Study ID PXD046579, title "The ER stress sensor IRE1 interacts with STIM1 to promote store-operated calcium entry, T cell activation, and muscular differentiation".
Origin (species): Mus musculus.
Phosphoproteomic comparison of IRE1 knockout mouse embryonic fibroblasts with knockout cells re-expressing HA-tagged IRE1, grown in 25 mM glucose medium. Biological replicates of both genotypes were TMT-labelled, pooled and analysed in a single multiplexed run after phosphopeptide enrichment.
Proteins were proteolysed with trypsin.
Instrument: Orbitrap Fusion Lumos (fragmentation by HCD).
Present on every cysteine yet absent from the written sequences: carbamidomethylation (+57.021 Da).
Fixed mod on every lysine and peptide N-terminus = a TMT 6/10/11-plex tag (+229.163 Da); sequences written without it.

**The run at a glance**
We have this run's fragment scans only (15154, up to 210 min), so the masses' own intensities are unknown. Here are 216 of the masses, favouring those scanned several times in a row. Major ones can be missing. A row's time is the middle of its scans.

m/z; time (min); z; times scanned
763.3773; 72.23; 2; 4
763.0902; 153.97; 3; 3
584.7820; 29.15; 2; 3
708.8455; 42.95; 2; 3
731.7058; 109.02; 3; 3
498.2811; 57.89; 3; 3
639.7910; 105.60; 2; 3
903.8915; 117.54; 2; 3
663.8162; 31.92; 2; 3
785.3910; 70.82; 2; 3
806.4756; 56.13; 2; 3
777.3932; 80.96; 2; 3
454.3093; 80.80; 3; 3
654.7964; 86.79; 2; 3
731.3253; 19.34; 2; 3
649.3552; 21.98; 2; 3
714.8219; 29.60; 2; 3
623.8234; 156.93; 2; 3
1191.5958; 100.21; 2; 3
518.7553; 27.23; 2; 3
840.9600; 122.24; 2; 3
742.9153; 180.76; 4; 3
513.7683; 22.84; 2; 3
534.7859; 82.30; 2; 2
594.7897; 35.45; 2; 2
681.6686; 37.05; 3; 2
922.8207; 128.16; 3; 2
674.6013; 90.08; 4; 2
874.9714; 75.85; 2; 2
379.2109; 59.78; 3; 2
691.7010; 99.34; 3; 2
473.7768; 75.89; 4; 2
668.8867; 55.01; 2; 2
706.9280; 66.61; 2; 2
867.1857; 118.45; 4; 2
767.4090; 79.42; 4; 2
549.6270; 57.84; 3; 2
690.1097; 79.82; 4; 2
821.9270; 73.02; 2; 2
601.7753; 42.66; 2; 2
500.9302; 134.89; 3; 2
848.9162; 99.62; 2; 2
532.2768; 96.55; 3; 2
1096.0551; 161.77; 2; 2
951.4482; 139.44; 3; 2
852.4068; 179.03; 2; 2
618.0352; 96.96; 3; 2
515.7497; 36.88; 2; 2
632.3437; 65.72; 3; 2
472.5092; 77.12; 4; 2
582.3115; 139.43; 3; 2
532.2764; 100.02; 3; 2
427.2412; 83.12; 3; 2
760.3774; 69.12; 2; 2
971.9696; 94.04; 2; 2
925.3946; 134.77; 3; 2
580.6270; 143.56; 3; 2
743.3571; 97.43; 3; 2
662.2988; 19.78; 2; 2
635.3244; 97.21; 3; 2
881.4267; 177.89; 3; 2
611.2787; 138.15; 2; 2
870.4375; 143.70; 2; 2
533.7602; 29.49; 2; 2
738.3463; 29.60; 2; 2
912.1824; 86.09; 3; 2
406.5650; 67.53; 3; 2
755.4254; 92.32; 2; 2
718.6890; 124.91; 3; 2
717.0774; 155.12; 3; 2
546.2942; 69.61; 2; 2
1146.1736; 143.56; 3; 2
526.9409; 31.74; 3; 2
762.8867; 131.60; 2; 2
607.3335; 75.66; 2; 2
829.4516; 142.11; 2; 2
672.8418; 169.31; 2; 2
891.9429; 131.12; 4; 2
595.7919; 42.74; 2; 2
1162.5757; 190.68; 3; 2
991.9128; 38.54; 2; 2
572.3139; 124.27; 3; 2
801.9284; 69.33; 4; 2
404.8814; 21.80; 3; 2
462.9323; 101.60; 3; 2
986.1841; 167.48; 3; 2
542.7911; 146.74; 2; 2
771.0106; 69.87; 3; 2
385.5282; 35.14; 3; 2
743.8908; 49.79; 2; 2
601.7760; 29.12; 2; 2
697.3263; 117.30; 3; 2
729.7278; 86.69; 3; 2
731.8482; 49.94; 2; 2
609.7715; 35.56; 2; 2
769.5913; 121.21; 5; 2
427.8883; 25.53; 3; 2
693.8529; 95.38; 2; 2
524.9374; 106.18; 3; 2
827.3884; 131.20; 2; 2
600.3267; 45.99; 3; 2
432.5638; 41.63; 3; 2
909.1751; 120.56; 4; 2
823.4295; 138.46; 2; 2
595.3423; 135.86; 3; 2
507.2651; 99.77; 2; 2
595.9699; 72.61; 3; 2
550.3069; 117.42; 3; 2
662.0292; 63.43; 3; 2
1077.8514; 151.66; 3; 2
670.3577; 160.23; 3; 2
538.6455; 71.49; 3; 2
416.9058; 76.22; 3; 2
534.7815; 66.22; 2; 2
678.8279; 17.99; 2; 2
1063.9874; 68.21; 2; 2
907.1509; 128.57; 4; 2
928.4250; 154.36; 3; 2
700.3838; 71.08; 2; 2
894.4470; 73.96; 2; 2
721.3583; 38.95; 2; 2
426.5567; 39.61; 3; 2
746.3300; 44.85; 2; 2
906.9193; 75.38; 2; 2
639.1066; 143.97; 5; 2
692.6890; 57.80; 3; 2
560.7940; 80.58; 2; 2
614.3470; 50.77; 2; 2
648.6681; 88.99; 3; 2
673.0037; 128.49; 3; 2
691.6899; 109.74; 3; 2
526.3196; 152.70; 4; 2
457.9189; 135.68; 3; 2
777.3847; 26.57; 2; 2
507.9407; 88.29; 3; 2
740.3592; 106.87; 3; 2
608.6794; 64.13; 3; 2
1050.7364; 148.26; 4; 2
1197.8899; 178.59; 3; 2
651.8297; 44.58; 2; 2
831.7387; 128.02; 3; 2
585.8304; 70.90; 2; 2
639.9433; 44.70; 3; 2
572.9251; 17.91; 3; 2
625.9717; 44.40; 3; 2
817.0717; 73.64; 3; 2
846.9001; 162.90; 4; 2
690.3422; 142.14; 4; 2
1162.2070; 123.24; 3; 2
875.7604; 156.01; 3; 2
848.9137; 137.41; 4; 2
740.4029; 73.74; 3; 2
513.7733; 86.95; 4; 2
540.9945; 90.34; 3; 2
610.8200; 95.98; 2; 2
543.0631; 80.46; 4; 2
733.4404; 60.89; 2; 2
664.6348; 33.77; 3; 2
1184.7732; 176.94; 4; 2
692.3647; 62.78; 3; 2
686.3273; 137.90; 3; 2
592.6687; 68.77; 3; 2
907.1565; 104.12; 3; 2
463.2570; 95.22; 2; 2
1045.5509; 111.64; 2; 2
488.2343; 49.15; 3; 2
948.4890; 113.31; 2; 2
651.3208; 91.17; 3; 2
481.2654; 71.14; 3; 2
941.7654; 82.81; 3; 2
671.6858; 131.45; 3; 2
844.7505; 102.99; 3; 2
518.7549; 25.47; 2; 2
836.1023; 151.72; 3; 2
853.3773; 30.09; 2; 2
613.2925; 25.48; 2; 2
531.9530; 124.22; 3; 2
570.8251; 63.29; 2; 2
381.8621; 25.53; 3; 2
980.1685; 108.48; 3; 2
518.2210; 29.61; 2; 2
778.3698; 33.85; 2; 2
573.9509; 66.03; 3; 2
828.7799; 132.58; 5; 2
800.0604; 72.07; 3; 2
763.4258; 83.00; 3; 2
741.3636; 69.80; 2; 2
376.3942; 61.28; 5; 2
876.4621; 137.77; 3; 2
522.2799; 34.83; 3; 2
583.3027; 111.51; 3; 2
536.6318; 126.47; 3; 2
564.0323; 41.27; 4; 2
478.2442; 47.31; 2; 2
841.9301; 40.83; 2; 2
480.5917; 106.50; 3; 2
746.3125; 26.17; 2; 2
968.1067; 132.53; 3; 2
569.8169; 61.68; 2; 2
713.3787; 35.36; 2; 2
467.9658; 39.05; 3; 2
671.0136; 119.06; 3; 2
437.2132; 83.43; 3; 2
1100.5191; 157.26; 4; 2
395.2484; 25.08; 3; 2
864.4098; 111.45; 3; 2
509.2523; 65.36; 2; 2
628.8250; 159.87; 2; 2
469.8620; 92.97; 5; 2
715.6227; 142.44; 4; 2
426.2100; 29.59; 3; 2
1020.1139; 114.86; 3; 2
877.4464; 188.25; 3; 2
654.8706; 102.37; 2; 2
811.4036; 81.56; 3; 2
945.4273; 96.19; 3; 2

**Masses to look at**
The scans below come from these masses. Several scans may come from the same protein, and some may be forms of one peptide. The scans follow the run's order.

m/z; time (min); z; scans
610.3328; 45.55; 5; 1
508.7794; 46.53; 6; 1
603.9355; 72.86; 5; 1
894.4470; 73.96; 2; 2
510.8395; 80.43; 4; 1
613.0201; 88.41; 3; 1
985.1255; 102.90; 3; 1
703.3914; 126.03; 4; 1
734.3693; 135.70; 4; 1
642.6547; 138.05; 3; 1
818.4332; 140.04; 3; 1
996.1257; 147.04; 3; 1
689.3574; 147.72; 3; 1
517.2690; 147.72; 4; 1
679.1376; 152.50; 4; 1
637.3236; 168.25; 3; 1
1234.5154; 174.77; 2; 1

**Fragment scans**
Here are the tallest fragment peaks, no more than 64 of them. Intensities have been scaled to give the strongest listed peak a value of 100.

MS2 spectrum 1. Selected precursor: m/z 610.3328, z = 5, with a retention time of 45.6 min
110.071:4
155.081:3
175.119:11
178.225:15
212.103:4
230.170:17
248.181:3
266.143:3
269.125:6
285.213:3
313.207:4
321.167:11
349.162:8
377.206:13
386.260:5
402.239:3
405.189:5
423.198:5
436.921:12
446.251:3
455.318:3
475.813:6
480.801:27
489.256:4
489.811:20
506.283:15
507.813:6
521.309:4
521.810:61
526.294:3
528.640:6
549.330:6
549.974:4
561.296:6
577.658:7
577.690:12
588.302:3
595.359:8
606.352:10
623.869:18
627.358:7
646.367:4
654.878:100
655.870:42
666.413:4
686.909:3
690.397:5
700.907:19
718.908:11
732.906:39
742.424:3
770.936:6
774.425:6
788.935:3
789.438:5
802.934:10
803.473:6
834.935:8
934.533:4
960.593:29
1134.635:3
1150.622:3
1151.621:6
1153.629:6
Fragment annotation: 654.878 y10^2, 521.810 b6^2, 655.870 b10^2, 732.906 b12^2, 960.593 y6, 480.801 y6^2, 230.170 intact tag, 506.283 y4, 377.206 b1, 436.921 y10^3, 718.908 y12^2, 175.119 y1, 606.352 y9^2, 834.935 b14^2, 349.162 internal-PGGH, 627.358 b9^2, 549.330 y7^2, 803.473 internal-PGGHPK, 269.125 internal-PGGG, 423.198 internal-PGGGPG, 690.397 y11^2, 212.103 internal-PGG, 666.413 internal-PGGPK, 489.256 y4-17, 110.071 imm H, 646.367 y10-17^2, 155.081 internal-PG, 588.302 b4, 455.318 internal-PK
Likeliest peptide: M[+15.9949]PGGPKPGGGPGM[+15.9949]GAPGGHPKPPHR
Conf.: very strong, 99%
Next best: nothing close
Source protein: Splicing factor, proline- and glutamine-rich (Sfpq, Q8VIJ6)

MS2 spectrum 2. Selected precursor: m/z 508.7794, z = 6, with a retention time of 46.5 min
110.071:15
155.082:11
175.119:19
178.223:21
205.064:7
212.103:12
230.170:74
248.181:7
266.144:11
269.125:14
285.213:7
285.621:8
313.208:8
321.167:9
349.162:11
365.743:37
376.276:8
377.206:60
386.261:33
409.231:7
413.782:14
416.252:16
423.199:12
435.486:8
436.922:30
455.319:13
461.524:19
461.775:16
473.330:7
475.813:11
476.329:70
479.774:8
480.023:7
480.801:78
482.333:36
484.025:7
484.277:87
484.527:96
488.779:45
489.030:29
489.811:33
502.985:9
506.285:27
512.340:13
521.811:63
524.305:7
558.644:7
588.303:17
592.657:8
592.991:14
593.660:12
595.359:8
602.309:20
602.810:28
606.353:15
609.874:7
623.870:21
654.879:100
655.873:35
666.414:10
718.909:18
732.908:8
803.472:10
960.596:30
The same neutral mass as scan 1, at another charge. Recurring here: scan 1's y1, y4, y6, y6^2, y9^2, y10^2, y10^3 and y12^2.
Fragment annotation: 654.879 y10^2, 480.801 y6^2, 230.170 intact tag, 521.811 b6^2, 377.206 b1, 655.873 b10^2, 436.922 y10^3, 960.596 y6, 506.285 y4, 175.119 y1, 718.909 y12^2, 588.303 b4, 606.353 y9^2, 110.071 imm H, 269.125 internal-PGGG, 512.340 internal-GPK, 423.199 internal-PGGGPG, 212.103 internal-PGG, 349.162 internal-PGGH, 803.472 internal-PGGHPK, 666.414 internal-PGGPK, 732.908 b12^2, 409.231 y3, 524.305 b4-64
Likeliest peptide: M[+15.9949]PGGPKPGGGPGM[+15.9949]GAPGGHPKPPHR
Conf.: very strong, 99%
Next best: nothing close
Source protein: Splicing factor, proline- and glutamine-rich (Sfpq, Q8VIJ6)

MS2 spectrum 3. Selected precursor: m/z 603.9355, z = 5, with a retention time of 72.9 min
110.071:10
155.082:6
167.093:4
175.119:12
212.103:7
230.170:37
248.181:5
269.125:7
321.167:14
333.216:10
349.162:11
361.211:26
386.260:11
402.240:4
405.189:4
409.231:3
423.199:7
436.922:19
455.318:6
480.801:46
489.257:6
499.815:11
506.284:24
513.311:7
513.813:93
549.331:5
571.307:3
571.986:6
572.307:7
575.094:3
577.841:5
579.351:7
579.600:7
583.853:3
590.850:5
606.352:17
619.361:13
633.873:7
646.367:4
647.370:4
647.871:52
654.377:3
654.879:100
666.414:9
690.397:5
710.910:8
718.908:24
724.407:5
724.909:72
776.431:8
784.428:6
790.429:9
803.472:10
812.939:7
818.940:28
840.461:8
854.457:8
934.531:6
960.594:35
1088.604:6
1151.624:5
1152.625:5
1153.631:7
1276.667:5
Against scan 1, the neutral mass is about 31.99 Da lighter. The peaks in common include scan 1's y6, y6^2, y7^2, y9^2, y10^2, y10^3, y11^2 and y12^2. Shifted by that mass, divided by the ion's charge: scan 1's b14^2 to 818.940.
Fragment annotation: 654.879 y10^2, 513.813 b6^2, 724.909 b12^2, 647.871 b10^2, 480.801 y6^2, 230.170 intact tag, 960.594 y6, 818.940 b14^2, 361.211 b1, 506.284 y4, 718.908 y12^2, 436.922 y10^3, 606.352 y9^2, 619.361 b9^2, 175.119 y1, 349.162 internal-PGGH, 333.216 a1, 803.472 internal-PGGHPK, 110.071 imm H, 666.414 internal-PGGPK, 790.429 b13^2, 854.457 b15^2, 423.199 internal-PGGGPG, 212.103 internal-PGG, 572.307 b4, 269.125 internal-PGGG, 812.939 y14^2, 489.257 y4-17, 155.082 internal-PG, 455.318 internal-PK, 784.428 y13^2, 590.850 b8^2, 577.841 y8^2, 549.331 y7^2, 690.397 y11^2, 646.367 y10-17^2, 409.231 y3
Likeliest peptide: MPGGPKPGGGPGMGAPGGHPKPPHR
Conf.: very strong, 99%
Next best: nothing close
Source protein: Splicing factor, proline- and glutamine-rich (Sfpq, Q8VIJ6)

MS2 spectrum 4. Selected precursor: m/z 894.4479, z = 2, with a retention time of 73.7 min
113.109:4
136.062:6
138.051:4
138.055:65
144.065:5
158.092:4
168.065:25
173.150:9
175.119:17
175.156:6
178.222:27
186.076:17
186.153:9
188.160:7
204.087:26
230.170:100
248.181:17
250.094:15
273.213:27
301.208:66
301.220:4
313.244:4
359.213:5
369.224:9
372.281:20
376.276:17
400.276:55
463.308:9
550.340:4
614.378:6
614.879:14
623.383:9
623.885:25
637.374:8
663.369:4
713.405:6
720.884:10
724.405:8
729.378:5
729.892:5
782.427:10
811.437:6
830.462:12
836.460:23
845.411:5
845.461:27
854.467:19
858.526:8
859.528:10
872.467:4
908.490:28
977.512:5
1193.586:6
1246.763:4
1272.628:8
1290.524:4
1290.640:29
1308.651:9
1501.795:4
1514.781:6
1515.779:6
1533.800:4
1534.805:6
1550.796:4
Fragment annotation: 230.170 intact tag, 301.208 b1, 400.276 b2, 1290.640 y11-98, 908.490 y7, 845.461 precursor-98^2, 273.213 a1, 372.281 a2, 376.276 y1, 782.427 b6-98, 463.308 y2, 637.374 y4, 724.405 y5, 713.405 b5, 1193.586 y10-98, 811.437 y6, 977.512 y8-98, 550.340 y3
Likeliest peptide: AVPSES[+79.9663]PSSSSSK
Conf.: very strong, 99%
Next best: nothing close
Source protein: General transcription factor IIE subunit 2 (Gtf2e2, Q9D902)

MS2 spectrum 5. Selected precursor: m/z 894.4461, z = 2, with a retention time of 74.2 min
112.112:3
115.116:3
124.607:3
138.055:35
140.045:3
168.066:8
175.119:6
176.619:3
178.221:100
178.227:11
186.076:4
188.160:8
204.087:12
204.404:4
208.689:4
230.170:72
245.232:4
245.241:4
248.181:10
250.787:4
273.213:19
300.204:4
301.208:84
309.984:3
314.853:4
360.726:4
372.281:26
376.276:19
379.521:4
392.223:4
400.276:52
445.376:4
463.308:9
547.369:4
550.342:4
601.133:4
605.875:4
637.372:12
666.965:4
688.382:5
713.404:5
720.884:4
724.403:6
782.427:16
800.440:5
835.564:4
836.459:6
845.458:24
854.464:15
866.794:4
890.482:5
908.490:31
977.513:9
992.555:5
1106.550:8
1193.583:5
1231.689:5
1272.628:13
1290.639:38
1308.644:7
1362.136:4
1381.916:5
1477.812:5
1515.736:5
The same precursor as scan 4 and at about the same time. Shared peaks include that scan's b2, b5, y1, y2, y3, y4, y5 and y7.
Fragment annotation: 301.208 b1, 230.170 intact tag, 400.276 b2, 1290.639 y11-98, 908.490 y7, 372.281 a2, 845.458 precursor-98^2, 376.276 y1, 273.213 a1, 782.427 b6-98, 637.372 y4, 463.308 y2, 977.513 y8-98, 1106.550 y9-98, 724.403 y5, 890.482 y7-18, 1193.583 y10-98, 713.404 b5, 550.342 y3
Likeliest peptide: AVPSES[+79.9663]PSSSSSK
Conf.: strong, 95%
Next best: nothing close
Source protein: General transcription factor IIE subunit 2 (Gtf2e2, Q9D902)

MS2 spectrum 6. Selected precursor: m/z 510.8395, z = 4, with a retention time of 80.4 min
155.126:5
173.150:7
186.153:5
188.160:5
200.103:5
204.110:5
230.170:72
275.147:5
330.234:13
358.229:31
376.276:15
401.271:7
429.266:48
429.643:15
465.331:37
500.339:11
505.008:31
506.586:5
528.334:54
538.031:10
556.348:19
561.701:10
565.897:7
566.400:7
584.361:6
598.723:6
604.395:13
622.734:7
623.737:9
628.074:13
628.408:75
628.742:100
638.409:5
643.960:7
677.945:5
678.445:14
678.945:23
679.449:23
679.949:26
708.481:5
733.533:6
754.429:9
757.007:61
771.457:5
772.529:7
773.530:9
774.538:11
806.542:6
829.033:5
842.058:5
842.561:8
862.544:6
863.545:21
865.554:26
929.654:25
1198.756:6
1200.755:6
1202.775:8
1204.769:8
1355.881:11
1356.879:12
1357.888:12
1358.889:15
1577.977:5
Fragment annotation: 230.170 intact tag, 757.007 y7^2, 528.334 b3, 429.266 b2, 465.331 y4^2, 505.008 y7^3, 358.229 b1, 929.654 y4, 556.348 b6^2, 376.276 y1, 429.643 y5^3, 330.234 a1, 500.339 a3, 538.031 y8^3, 754.429 b5, 842.561 y9^2 iso1, 643.960 y5^2, 401.271 a2, 584.361 internal-PEK, 733.533 y2, 806.542 y8^2, 506.586 precursor-17^4, 842.058 y9^2, 708.481 y6^2
Likeliest peptide: QAVPEKPVKK
Conf.: very strong, 99%
Next best: nothing close
Source protein: Activated RNA polymerase II transcriptional coactivator p15 (Sub1, P11031)

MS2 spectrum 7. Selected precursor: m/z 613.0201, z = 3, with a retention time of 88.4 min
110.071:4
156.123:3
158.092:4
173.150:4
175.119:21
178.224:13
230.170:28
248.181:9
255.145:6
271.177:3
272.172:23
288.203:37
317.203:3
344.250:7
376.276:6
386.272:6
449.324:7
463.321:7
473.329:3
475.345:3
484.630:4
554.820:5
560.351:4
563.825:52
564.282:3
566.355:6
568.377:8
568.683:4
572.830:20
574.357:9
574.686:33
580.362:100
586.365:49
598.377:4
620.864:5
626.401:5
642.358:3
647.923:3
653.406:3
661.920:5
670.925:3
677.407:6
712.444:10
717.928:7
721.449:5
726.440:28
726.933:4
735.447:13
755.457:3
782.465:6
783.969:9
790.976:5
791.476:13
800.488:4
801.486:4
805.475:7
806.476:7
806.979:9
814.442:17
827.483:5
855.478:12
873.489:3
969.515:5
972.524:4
Fragment annotation: 580.362 precursor-98^3, 288.203 y2, 726.440 b10-98^2, 230.170 intact tag, 175.119 y1, 814.442 y8, 568.377 b3-98, 463.321 b4-98^2, 386.272 b1, 677.407 y11-98^2, 661.920 b9-98^2, 620.864 y10-98^2, 626.401 b8-98^2, 158.092 y1-17, 271.177 y2-17, 642.358 y6-18
Likeliest peptide: RLS[+79.9663]KPGTAAELR
Conf.: very strong, 99%
Next best: nothing close
Source protein: Dedicator of cytokinesis protein 11 (Dock11, A2AF47)

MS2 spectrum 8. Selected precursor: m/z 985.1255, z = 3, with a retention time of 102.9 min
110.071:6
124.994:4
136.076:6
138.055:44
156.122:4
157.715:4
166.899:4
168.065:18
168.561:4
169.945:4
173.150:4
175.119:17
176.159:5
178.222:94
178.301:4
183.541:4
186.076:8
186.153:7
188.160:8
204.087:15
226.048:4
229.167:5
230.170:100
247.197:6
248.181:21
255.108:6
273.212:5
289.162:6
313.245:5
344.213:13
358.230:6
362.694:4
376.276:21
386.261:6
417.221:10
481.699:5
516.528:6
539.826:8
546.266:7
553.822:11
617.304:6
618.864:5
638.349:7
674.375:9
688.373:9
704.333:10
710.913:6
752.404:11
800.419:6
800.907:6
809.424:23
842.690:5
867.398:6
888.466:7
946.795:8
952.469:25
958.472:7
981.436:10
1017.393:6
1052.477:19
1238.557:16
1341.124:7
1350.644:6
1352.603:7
Fragment annotation: 230.170 intact tag, 952.469 precursor-98^3, 809.424 b10-98^2, 1052.477 y9, 175.119 y1, 1238.557 y10, 344.213 b1, 553.822 b5^2, 752.404 b9-98^2, 417.221 y3, 704.333 y6, 981.436 y8, 688.373 b8-98^2, 546.266 y4, 1352.603 y11, 617.304 y5, 136.076 imm Y, 867.398 y7, 289.162 y2
Likeliest peptide: NYNKQAS[+79.9663]EQNWANYSAEQNR
Conf.: very strong, 99%
Next best: nothing close
Source protein: Gap junction alpha-1 protein (Gja1, P23242)

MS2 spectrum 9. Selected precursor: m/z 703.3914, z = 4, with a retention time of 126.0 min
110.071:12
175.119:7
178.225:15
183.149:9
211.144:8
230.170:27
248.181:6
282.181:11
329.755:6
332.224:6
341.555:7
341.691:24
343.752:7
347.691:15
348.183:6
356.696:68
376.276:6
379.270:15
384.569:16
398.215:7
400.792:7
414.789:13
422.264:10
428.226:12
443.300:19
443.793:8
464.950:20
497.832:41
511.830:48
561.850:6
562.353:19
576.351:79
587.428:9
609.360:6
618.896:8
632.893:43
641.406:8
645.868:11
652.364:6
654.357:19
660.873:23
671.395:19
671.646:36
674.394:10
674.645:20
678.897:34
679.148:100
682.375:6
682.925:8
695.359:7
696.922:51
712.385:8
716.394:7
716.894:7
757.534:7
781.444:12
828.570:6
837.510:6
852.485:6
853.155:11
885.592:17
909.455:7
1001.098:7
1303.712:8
Fragment annotation: 679.148 precursor-98^4 iso1, 576.351 b7^2, 356.696 y6-98^2, 696.922 b9^2, 511.830 b6^2, 632.893 b8^2, 678.897 precursor-98^4, 230.170 intact tag, 660.873 y12-98^2, 464.950 b9^3, 443.300 b5^2, 885.592 b5, 384.569 b7^3, 379.270 b3^2, 414.789 b4^2, 110.071 imm H, 428.226 y4-98, 781.444 y14-98^2, 282.181 internal-PLA, 422.264 b8^3, 587.428 b1, 183.149 internal-PL-28, 712.385 y6-98, 211.144 internal-PL, 343.752 b2^2, 1001.098 b15^2, 757.534 b3, 175.119 y1, 341.555 b6^3, 837.510 b12^2, 828.570 b4, 609.360 internal-PLAIVD
Likeliest peptide: KVAAGHELQPLAIVDQRPS[+79.9663]SR
Conf.: moderate, 65%
Next best: KVAAGHELQPLAIVDQRPSS[+79.9663]R - very weak, 35%
Source protein: Gap junction alpha-1 protein (Gja1, P23242)

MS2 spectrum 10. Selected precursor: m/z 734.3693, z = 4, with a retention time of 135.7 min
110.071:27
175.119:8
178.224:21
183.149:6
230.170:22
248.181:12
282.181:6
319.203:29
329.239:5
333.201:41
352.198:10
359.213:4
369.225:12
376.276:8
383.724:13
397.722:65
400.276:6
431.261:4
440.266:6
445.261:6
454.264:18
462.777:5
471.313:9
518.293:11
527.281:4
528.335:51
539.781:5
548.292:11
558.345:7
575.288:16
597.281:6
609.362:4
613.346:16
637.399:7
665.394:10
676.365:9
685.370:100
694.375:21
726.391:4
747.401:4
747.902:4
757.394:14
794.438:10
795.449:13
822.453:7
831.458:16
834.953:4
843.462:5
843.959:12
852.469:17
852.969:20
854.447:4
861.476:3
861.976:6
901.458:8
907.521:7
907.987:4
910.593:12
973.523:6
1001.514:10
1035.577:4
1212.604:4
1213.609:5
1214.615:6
Fragment annotation: 397.722 b6^2, 528.335 b4, 333.201 b5^2, 110.071 imm H, 230.170 intact tag, 454.264 b7^2, 518.293 b8^2, 794.438 b6, 665.394 b5, 471.313 b3, 901.458 y16-98^2, 175.119 y1, 907.521 b7, 637.399 a5, 282.181 internal-PLA, 400.276 b2, 445.261 b7-18^2, 597.281 y10-98^2, 329.239 b1, 609.362 internal-PLAIVD, 1035.577 b8
Likeliest peptide: VAAGHELQPLAIVDQRPS[+79.9663]S[+79.9663]RASSR
Conf.: very weak, 15%
Next best: VAAGHELQPLAIVDQRPSS[+79.9663]RAS[+79.9663]SR - very weak, 15%; VAAGHELQPLAIVDQRPSS[+79.9663]RASS[+79.9663]R - very weak, 15%; VAAGHELQPLAIVDQRPSSRAS[+79.9663]S[+79.9663]R - very weak, 15%
Source protein: Gap junction alpha-1 protein (Gja1, P23242), if the peptide is right

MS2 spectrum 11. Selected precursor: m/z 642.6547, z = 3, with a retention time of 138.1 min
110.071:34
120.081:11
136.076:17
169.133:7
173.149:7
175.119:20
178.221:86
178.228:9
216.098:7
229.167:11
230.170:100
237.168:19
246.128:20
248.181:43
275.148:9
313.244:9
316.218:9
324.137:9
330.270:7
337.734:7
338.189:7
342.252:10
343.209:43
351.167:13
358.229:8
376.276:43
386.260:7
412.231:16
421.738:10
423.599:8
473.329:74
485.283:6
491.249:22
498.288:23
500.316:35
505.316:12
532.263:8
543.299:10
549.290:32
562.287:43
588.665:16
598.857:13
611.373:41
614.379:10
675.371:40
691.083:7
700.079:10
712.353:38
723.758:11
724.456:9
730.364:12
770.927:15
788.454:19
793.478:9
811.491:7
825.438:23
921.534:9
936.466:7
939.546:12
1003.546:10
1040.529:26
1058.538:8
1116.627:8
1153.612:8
Fragment annotation: 230.170 intact tag, 562.287 b3, 343.209 y3, 611.373 b4-64, 675.371 b4, 712.353 y6-98, 110.071 imm H, 549.290 y5-98, 1040.529 y9-98, 498.288 b3-64, 825.438 y7-98, 491.249 b2, 175.119 y1, 788.454 b5, 136.076 imm Y, 412.231 y4-98, 939.546 b7-64, 1003.546 b7, 324.137 y5^2, 275.148 y5-98^2, 724.456 b5-64, 316.218 a1, 1116.627 b8, 1153.612 y10-98, 811.491 b6-64
Likeliest peptide: NM[+15.9949]ALLSQLYHS[+79.9663]PAR
Conf.: very strong, 99%
Next best: nothing close
Source protein: ELAV-like protein 1 (Elavl1, P70372)

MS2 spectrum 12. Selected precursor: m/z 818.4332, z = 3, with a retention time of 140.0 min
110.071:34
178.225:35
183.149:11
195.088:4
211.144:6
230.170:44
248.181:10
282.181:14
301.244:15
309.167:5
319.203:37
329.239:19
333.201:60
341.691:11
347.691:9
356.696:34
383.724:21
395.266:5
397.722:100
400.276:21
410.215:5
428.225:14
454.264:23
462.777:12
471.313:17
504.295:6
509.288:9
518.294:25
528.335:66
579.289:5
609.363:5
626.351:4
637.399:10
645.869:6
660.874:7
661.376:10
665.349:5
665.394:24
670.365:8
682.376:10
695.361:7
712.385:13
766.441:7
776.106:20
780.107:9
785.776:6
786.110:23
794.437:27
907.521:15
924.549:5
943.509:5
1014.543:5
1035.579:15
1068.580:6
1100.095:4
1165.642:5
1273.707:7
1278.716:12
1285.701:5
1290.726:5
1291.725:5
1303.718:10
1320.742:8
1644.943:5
Fragment annotation: 397.722 b6^2, 528.335 b4, 333.201 b5^2, 230.170 intact tag, 110.071 imm H, 356.696 y6-98^2, 794.437 b6, 518.294 b8^2, 665.394 b5, 454.264 b7^2, 400.276 b2, 329.239 b1, 471.313 b3, 907.521 b7, 301.244 a1, 1035.579 b8, 282.181 internal-PLA, 428.225 y4-98, 712.385 y6-98, 183.149 internal-PL-28, 637.399 a5, 661.376 y12-98^2 iso1, 509.288 b8-18^2, 1320.742 y12-98, 766.441 a6, 660.874 y12-98^2, 211.144 internal-PL, 785.776 precursor-98^3, 609.363 internal-PLAIVD, 395.266 internal-PLAI, 195.088 internal-GH
Likeliest peptide: VAAGHELQPLAIVDQRPS[+79.9663]SR
Conf.: moderate, 65%
Next best: VAAGHELQPLAIVDQRPSS[+79.9663]R - very weak, 35%
Source protein: Gap junction alpha-1 protein (Gja1, P23242)

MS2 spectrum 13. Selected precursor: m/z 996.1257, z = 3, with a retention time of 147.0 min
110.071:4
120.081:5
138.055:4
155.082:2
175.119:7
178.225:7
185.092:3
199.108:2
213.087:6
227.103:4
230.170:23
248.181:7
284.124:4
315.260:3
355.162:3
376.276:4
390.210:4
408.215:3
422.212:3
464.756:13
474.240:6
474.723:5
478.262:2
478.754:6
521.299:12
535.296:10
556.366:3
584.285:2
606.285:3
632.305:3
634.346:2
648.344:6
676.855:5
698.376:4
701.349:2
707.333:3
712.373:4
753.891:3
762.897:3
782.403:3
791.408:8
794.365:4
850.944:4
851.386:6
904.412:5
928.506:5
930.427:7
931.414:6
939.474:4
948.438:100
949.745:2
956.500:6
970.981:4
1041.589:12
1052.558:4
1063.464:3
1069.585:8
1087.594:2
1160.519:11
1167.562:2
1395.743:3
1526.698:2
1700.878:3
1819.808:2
Fragment annotation: 948.438 y9, 230.170 intact tag, 1160.519 y11, 535.296 b8-98^2, 791.408 b14-98^2, 1069.585 b8-98, 175.119 y1, 930.427 y9-18, 474.240 b2, 956.500 b7-98, 851.386 y8, 478.754 b7-98^2, 648.344 b10-98^2, 931.414 y9-17, 213.087 internal-PD, 120.081 imm F, 676.855 b11-98^2, 474.723 y9^2, 284.124 internal-PEG, 970.981 b17-98^2, 712.373 b12-98^2, 227.103 internal-PE, 390.210 y3, 794.365 y7, 762.897 b13-98^2, 606.285 y5, 422.212 b6-98^2, 707.333 y6, 1063.464 y10, 185.092 internal-PD-28, 355.162 internal-PEGA, 1167.562 b8, 155.082 internal-PG, 199.108 internal-PE-28, 1819.808 y18, 584.285 b8^2
Likeliest peptide: EDSRGS[+79.9663]LIPEGATGFPDPGSTSENTR
Conf.: weak, 60%
Next best: EDS[+79.9663]RGSLIPEGATGFPDPGSTSENTR - very weak, 35%
Source protein: Dedicator of cytokinesis protein 11 (Dock11, A2AF47)

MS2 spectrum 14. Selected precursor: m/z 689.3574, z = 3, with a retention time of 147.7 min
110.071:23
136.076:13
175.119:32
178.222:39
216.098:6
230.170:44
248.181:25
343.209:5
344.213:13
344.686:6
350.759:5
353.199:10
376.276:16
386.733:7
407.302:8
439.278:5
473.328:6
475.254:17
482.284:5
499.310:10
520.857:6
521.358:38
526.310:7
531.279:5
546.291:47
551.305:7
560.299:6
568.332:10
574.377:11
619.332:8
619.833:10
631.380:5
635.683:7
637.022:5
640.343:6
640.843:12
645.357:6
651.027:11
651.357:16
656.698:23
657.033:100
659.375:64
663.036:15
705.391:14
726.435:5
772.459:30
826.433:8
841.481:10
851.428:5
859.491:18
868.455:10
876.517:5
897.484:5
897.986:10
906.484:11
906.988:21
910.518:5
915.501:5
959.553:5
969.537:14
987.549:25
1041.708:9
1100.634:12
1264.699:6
Fragment annotation: 659.375 b4, 546.291 b3, 230.170 intact tag, 175.119 y1, 772.459 b5, 987.549 b7, 656.698 precursor-98^3, 110.071 imm H, 859.491 b6, 475.254 b2, 969.537 b7-18, 705.391 y6-98, 136.076 imm Y, 344.213 b1, 1100.634 b8, 568.332 y5-98, 897.986 b14-98^2 iso1, 841.481 b6-18, 499.310 y4, 353.199 y6-98^2, 868.455 y7-98, 216.098 internal-SQ, 631.380 a4, 897.484 b14-98^2, 482.284 y4-17, 531.279 y13^3, 959.553 a7
Likeliest peptide: NMALLSQLYHS[+79.9663]PARR
Conf.: very strong, 99%
Next best: nothing close
Source protein: ELAV-like protein 1 (Elavl1, P70372)

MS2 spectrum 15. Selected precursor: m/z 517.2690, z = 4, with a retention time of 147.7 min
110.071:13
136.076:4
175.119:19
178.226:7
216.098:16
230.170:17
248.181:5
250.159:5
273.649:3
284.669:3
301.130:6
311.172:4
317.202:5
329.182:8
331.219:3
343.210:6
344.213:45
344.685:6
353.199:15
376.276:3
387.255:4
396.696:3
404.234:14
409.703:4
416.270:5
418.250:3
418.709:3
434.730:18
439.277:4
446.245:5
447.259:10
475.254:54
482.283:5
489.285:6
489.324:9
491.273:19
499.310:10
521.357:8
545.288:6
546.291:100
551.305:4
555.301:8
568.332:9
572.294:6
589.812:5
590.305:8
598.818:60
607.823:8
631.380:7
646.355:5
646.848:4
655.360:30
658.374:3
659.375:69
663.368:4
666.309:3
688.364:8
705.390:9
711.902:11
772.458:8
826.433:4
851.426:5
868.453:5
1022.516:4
The same neutral mass as scan 14, in a different charge state and at about the same time. Shared peaks include that scan's b1, b2, b3, b4, b5, y1 and y4.
Fragment annotation: 546.291 b3, 659.375 b4, 598.818 y10-98^2, 475.254 b2, 344.213 b1, 655.360 y11-98^2, 491.273 y8-98^2, 175.119 y1, 434.730 y7-98^2, 230.170 intact tag, 216.098 internal-SQ, 353.199 y6-98^2, 110.071 imm H, 711.902 y12-98^2, 499.310 y4, 447.259 a2, 568.332 y5-98, 705.390 y6-98, 329.182 internal-LSQ, 555.301 y9-98^2, 772.458 b5, 631.380 a4, 301.130 internal-YH, 250.159 y4^2, 868.453 y7-98, 482.283 y4-17, 136.076 imm Y, 311.172 internal-LSQ-18, 284.669 y5-98^2, 666.309 y5, 331.219 y2
Likeliest peptide: NMALLSQLYHS[+79.9663]PARR
Conf.: very strong, 99%
Next best: nothing close
Source protein: ELAV-like protein 1 (Elavl1, P70372)

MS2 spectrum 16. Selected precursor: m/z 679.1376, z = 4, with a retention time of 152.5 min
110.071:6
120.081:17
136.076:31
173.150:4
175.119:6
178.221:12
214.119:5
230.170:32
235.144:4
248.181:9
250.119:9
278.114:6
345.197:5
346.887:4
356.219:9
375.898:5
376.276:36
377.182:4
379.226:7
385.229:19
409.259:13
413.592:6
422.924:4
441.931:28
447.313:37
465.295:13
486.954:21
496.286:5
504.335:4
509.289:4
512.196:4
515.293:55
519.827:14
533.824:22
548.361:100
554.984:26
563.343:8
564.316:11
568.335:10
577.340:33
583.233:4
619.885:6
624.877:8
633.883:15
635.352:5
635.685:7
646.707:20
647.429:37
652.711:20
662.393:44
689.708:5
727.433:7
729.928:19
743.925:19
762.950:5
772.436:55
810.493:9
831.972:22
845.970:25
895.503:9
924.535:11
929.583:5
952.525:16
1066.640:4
Fragment annotation: 548.361 y3, 772.436 b11^2, 515.293 b11^3, 662.393 b9^2, 447.313 y2, 647.429 y4, 376.276 y1, 577.340 b7^2, 230.170 intact tag, 136.076 imm Y, 441.931 b9^3, 845.970 b12^2, 533.824 b6^2, 385.229 b7^3, 743.925 b10^2, 120.081 imm F, 952.525 b14^2, 633.883 b8^2, 465.295 b5^2, 924.535 y6, 564.316 b12^3, 568.335 b7-18^2, 810.493 y5, 895.503 b13^2, 356.219 b6^3, 250.119 internal-NY-28, 624.877 b8-18^2, 635.685 b14^3 iso1, 110.071 imm H, 278.114 internal-NY, 689.708 b15^3, 214.119 internal-VN, 496.286 b10^3, 635.352 b14^3, 929.583 b5, 345.197 b1, 1066.640 b6, 377.182 internal-VNY, 422.924 b8^3
Likeliest peptide: DKVAGHSLGYGFVNYVTAK
Conf.: very strong, 99%
Next best: nothing close
Source protein: ELAV-like protein 1 (Elavl1, P70372)

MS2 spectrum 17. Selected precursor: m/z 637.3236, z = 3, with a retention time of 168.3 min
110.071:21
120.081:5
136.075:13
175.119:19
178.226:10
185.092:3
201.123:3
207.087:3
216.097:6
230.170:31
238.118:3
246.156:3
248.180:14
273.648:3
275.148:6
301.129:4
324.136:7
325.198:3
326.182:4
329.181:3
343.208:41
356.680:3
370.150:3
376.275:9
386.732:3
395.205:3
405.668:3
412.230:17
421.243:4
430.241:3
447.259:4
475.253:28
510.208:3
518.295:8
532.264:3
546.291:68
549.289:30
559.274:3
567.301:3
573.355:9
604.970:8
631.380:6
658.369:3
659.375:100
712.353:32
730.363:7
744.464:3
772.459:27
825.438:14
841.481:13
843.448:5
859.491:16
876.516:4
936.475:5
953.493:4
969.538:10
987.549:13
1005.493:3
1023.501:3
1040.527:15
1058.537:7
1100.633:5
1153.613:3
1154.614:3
Relative to scan 11, the neutral mass is about 15.99 Da lighter. Shared peaks include scan 11's y1, y3 and y5^2. Moved by the same mass: scan 11's b2 to 475.253, b3 to 546.291, b4 to 659.375, b5 to 772.459, b7 to 987.549.
Fragment annotation: 659.375 b4, 546.291 b3, 343.208 y3, 712.353 y6-98, 230.170 intact tag, 549.289 y5-98, 475.253 b2, 772.459 b5, 110.071 imm H, 175.119 y1, 412.230 y4-98, 859.491 b6, 1040.527 y9-98, 825.438 y7-98, 841.481 b6-18, 136.075 imm Y, 987.549 b7, 969.538 b7-18, 518.295 a3, 324.136 y5^2, 631.380 a4, 216.097 internal-SQ, 275.148 y5-98^2, 1100.633 b8, 301.129 internal-YH, 953.493 y8-98, 447.259 a2, 326.182 y3-17, 329.181 internal-LSQ, 1154.614 y10-98 iso1, 1153.613 y10-98, 246.156 y2, 201.123 internal-LS, 356.680 y6-98^2, 744.464 a5, 325.198 y3-18, 405.668 y6^2, 510.208 y4
Likeliest peptide: NMALLSQLYHS[+79.9663]PAR
Conf.: very strong, 99%
Next best: nothing close
Source protein: ELAV-like protein 1 (Elavl1, P70372)

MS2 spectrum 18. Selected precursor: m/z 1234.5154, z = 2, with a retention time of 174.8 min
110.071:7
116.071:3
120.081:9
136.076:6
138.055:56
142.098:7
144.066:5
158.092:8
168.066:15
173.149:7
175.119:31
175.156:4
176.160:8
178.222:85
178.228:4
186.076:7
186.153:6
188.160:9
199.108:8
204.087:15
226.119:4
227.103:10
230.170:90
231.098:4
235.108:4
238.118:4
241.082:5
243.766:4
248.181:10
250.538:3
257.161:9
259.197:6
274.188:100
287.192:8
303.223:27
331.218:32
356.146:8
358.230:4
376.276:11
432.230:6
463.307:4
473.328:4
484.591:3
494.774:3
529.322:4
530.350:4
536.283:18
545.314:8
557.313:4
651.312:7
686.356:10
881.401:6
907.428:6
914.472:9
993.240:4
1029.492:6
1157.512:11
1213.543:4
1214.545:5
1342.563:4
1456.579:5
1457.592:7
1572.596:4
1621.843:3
Fragment annotation: 274.188 y2, 230.170 intact tag, 331.218 b1, 175.119 y1, 303.223 a1, 536.283 y4, 1157.512 y9, 686.356 b4, 257.161 y2-17, 914.472 b6, 120.081 imm F, 158.092 y1-17, 356.146 internal-PEE, 651.312 y5, 1457.592 y12-98 iso1, 881.401 y7, 1029.492 b7, 1456.579 y12-98, 1214.545 b9-98 iso1, 557.313 b3, 529.322 a3, 1213.543 b9-98
Likeliest peptide: TPEELDDS[+79.9663]DFETEDFDVR
Conf.: very strong, 99%
Next best: nothing close
Source protein: Catenin alpha-1 (Ctnna1, P26231)

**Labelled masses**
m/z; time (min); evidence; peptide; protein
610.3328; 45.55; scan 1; M[+15.9949]PGGPKPGGGPGM[+15.9949]GAPGGHPKPPHR; Sfpq
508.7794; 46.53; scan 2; M[+15.9949]PGGPKPGGGPGM[+15.9949]GAPGGHPKPPHR; Sfpq
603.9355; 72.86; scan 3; MPGGPKPGGGPGMGAPGGHPKPPHR; Sfpq
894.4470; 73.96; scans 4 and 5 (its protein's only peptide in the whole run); AVPSES[+79.9663]PSSSSSK; Gtf2e2 (rests on one peptide)
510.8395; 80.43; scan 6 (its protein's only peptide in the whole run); QAVPEKPVKK; Sub1 (rests on one peptide)
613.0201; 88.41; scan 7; RLS[+79.9663]KPGTAAELR; Dock11
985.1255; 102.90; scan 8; NYNKQAS[+79.9663]EQNWANYSAEQNR; Gja1
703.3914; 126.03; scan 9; KVAAGHELQPLAIVDQRPS[+79.9663]SR (site uncertain); Gja1
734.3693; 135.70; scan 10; VAAGHELQPLAIVDQRPS[+79.9663]S[+79.9663]RASSR (only a guess); Gja1, if the peptide is right
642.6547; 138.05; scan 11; NM[+15.9949]ALLSQLYHS[+79.9663]PAR; Elavl1
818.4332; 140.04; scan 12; VAAGHELQPLAIVDQRPS[+79.9663]SR (site uncertain); Gja1
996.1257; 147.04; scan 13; EDSRGS[+79.9663]LIPEGATGFPDPGSTSENTR (site uncertain); Dock11
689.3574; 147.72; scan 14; NMALLSQLYHS[+79.9663]PARR; Elavl1
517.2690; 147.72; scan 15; NMALLSQLYHS[+79.9663]PARR; Elavl1
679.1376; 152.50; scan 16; DKVAGHSLGYGFVNYVTAK; Elavl1
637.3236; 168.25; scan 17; NMALLSQLYHS[+79.9663]PAR; Elavl1
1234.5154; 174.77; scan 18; TPEELDDS[+79.9663]DFETEDFDVR; Ctnna1

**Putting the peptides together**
- Scans 7 and 13: 2 peptides of Dedicator of cytokinesis protein 11 (Dock11, A2AF47). These scans cover residues 10-21 and 1235-1260 of its 2073 residues.
- Scans 8, 9 and 12: 3 peptides of Gap junction alpha-1 protein (Gja1, P23242). These scans cover residues 300-319 and 346-366 of its 382 residues. Scan 10 may belong here too.
- Scans 11, 14, 15, 16 and 17: 3 peptides of ELAV-like protein 1 (Elavl1, P70372). These scans cover residues 54-72 and 192-206 of its 326 residues.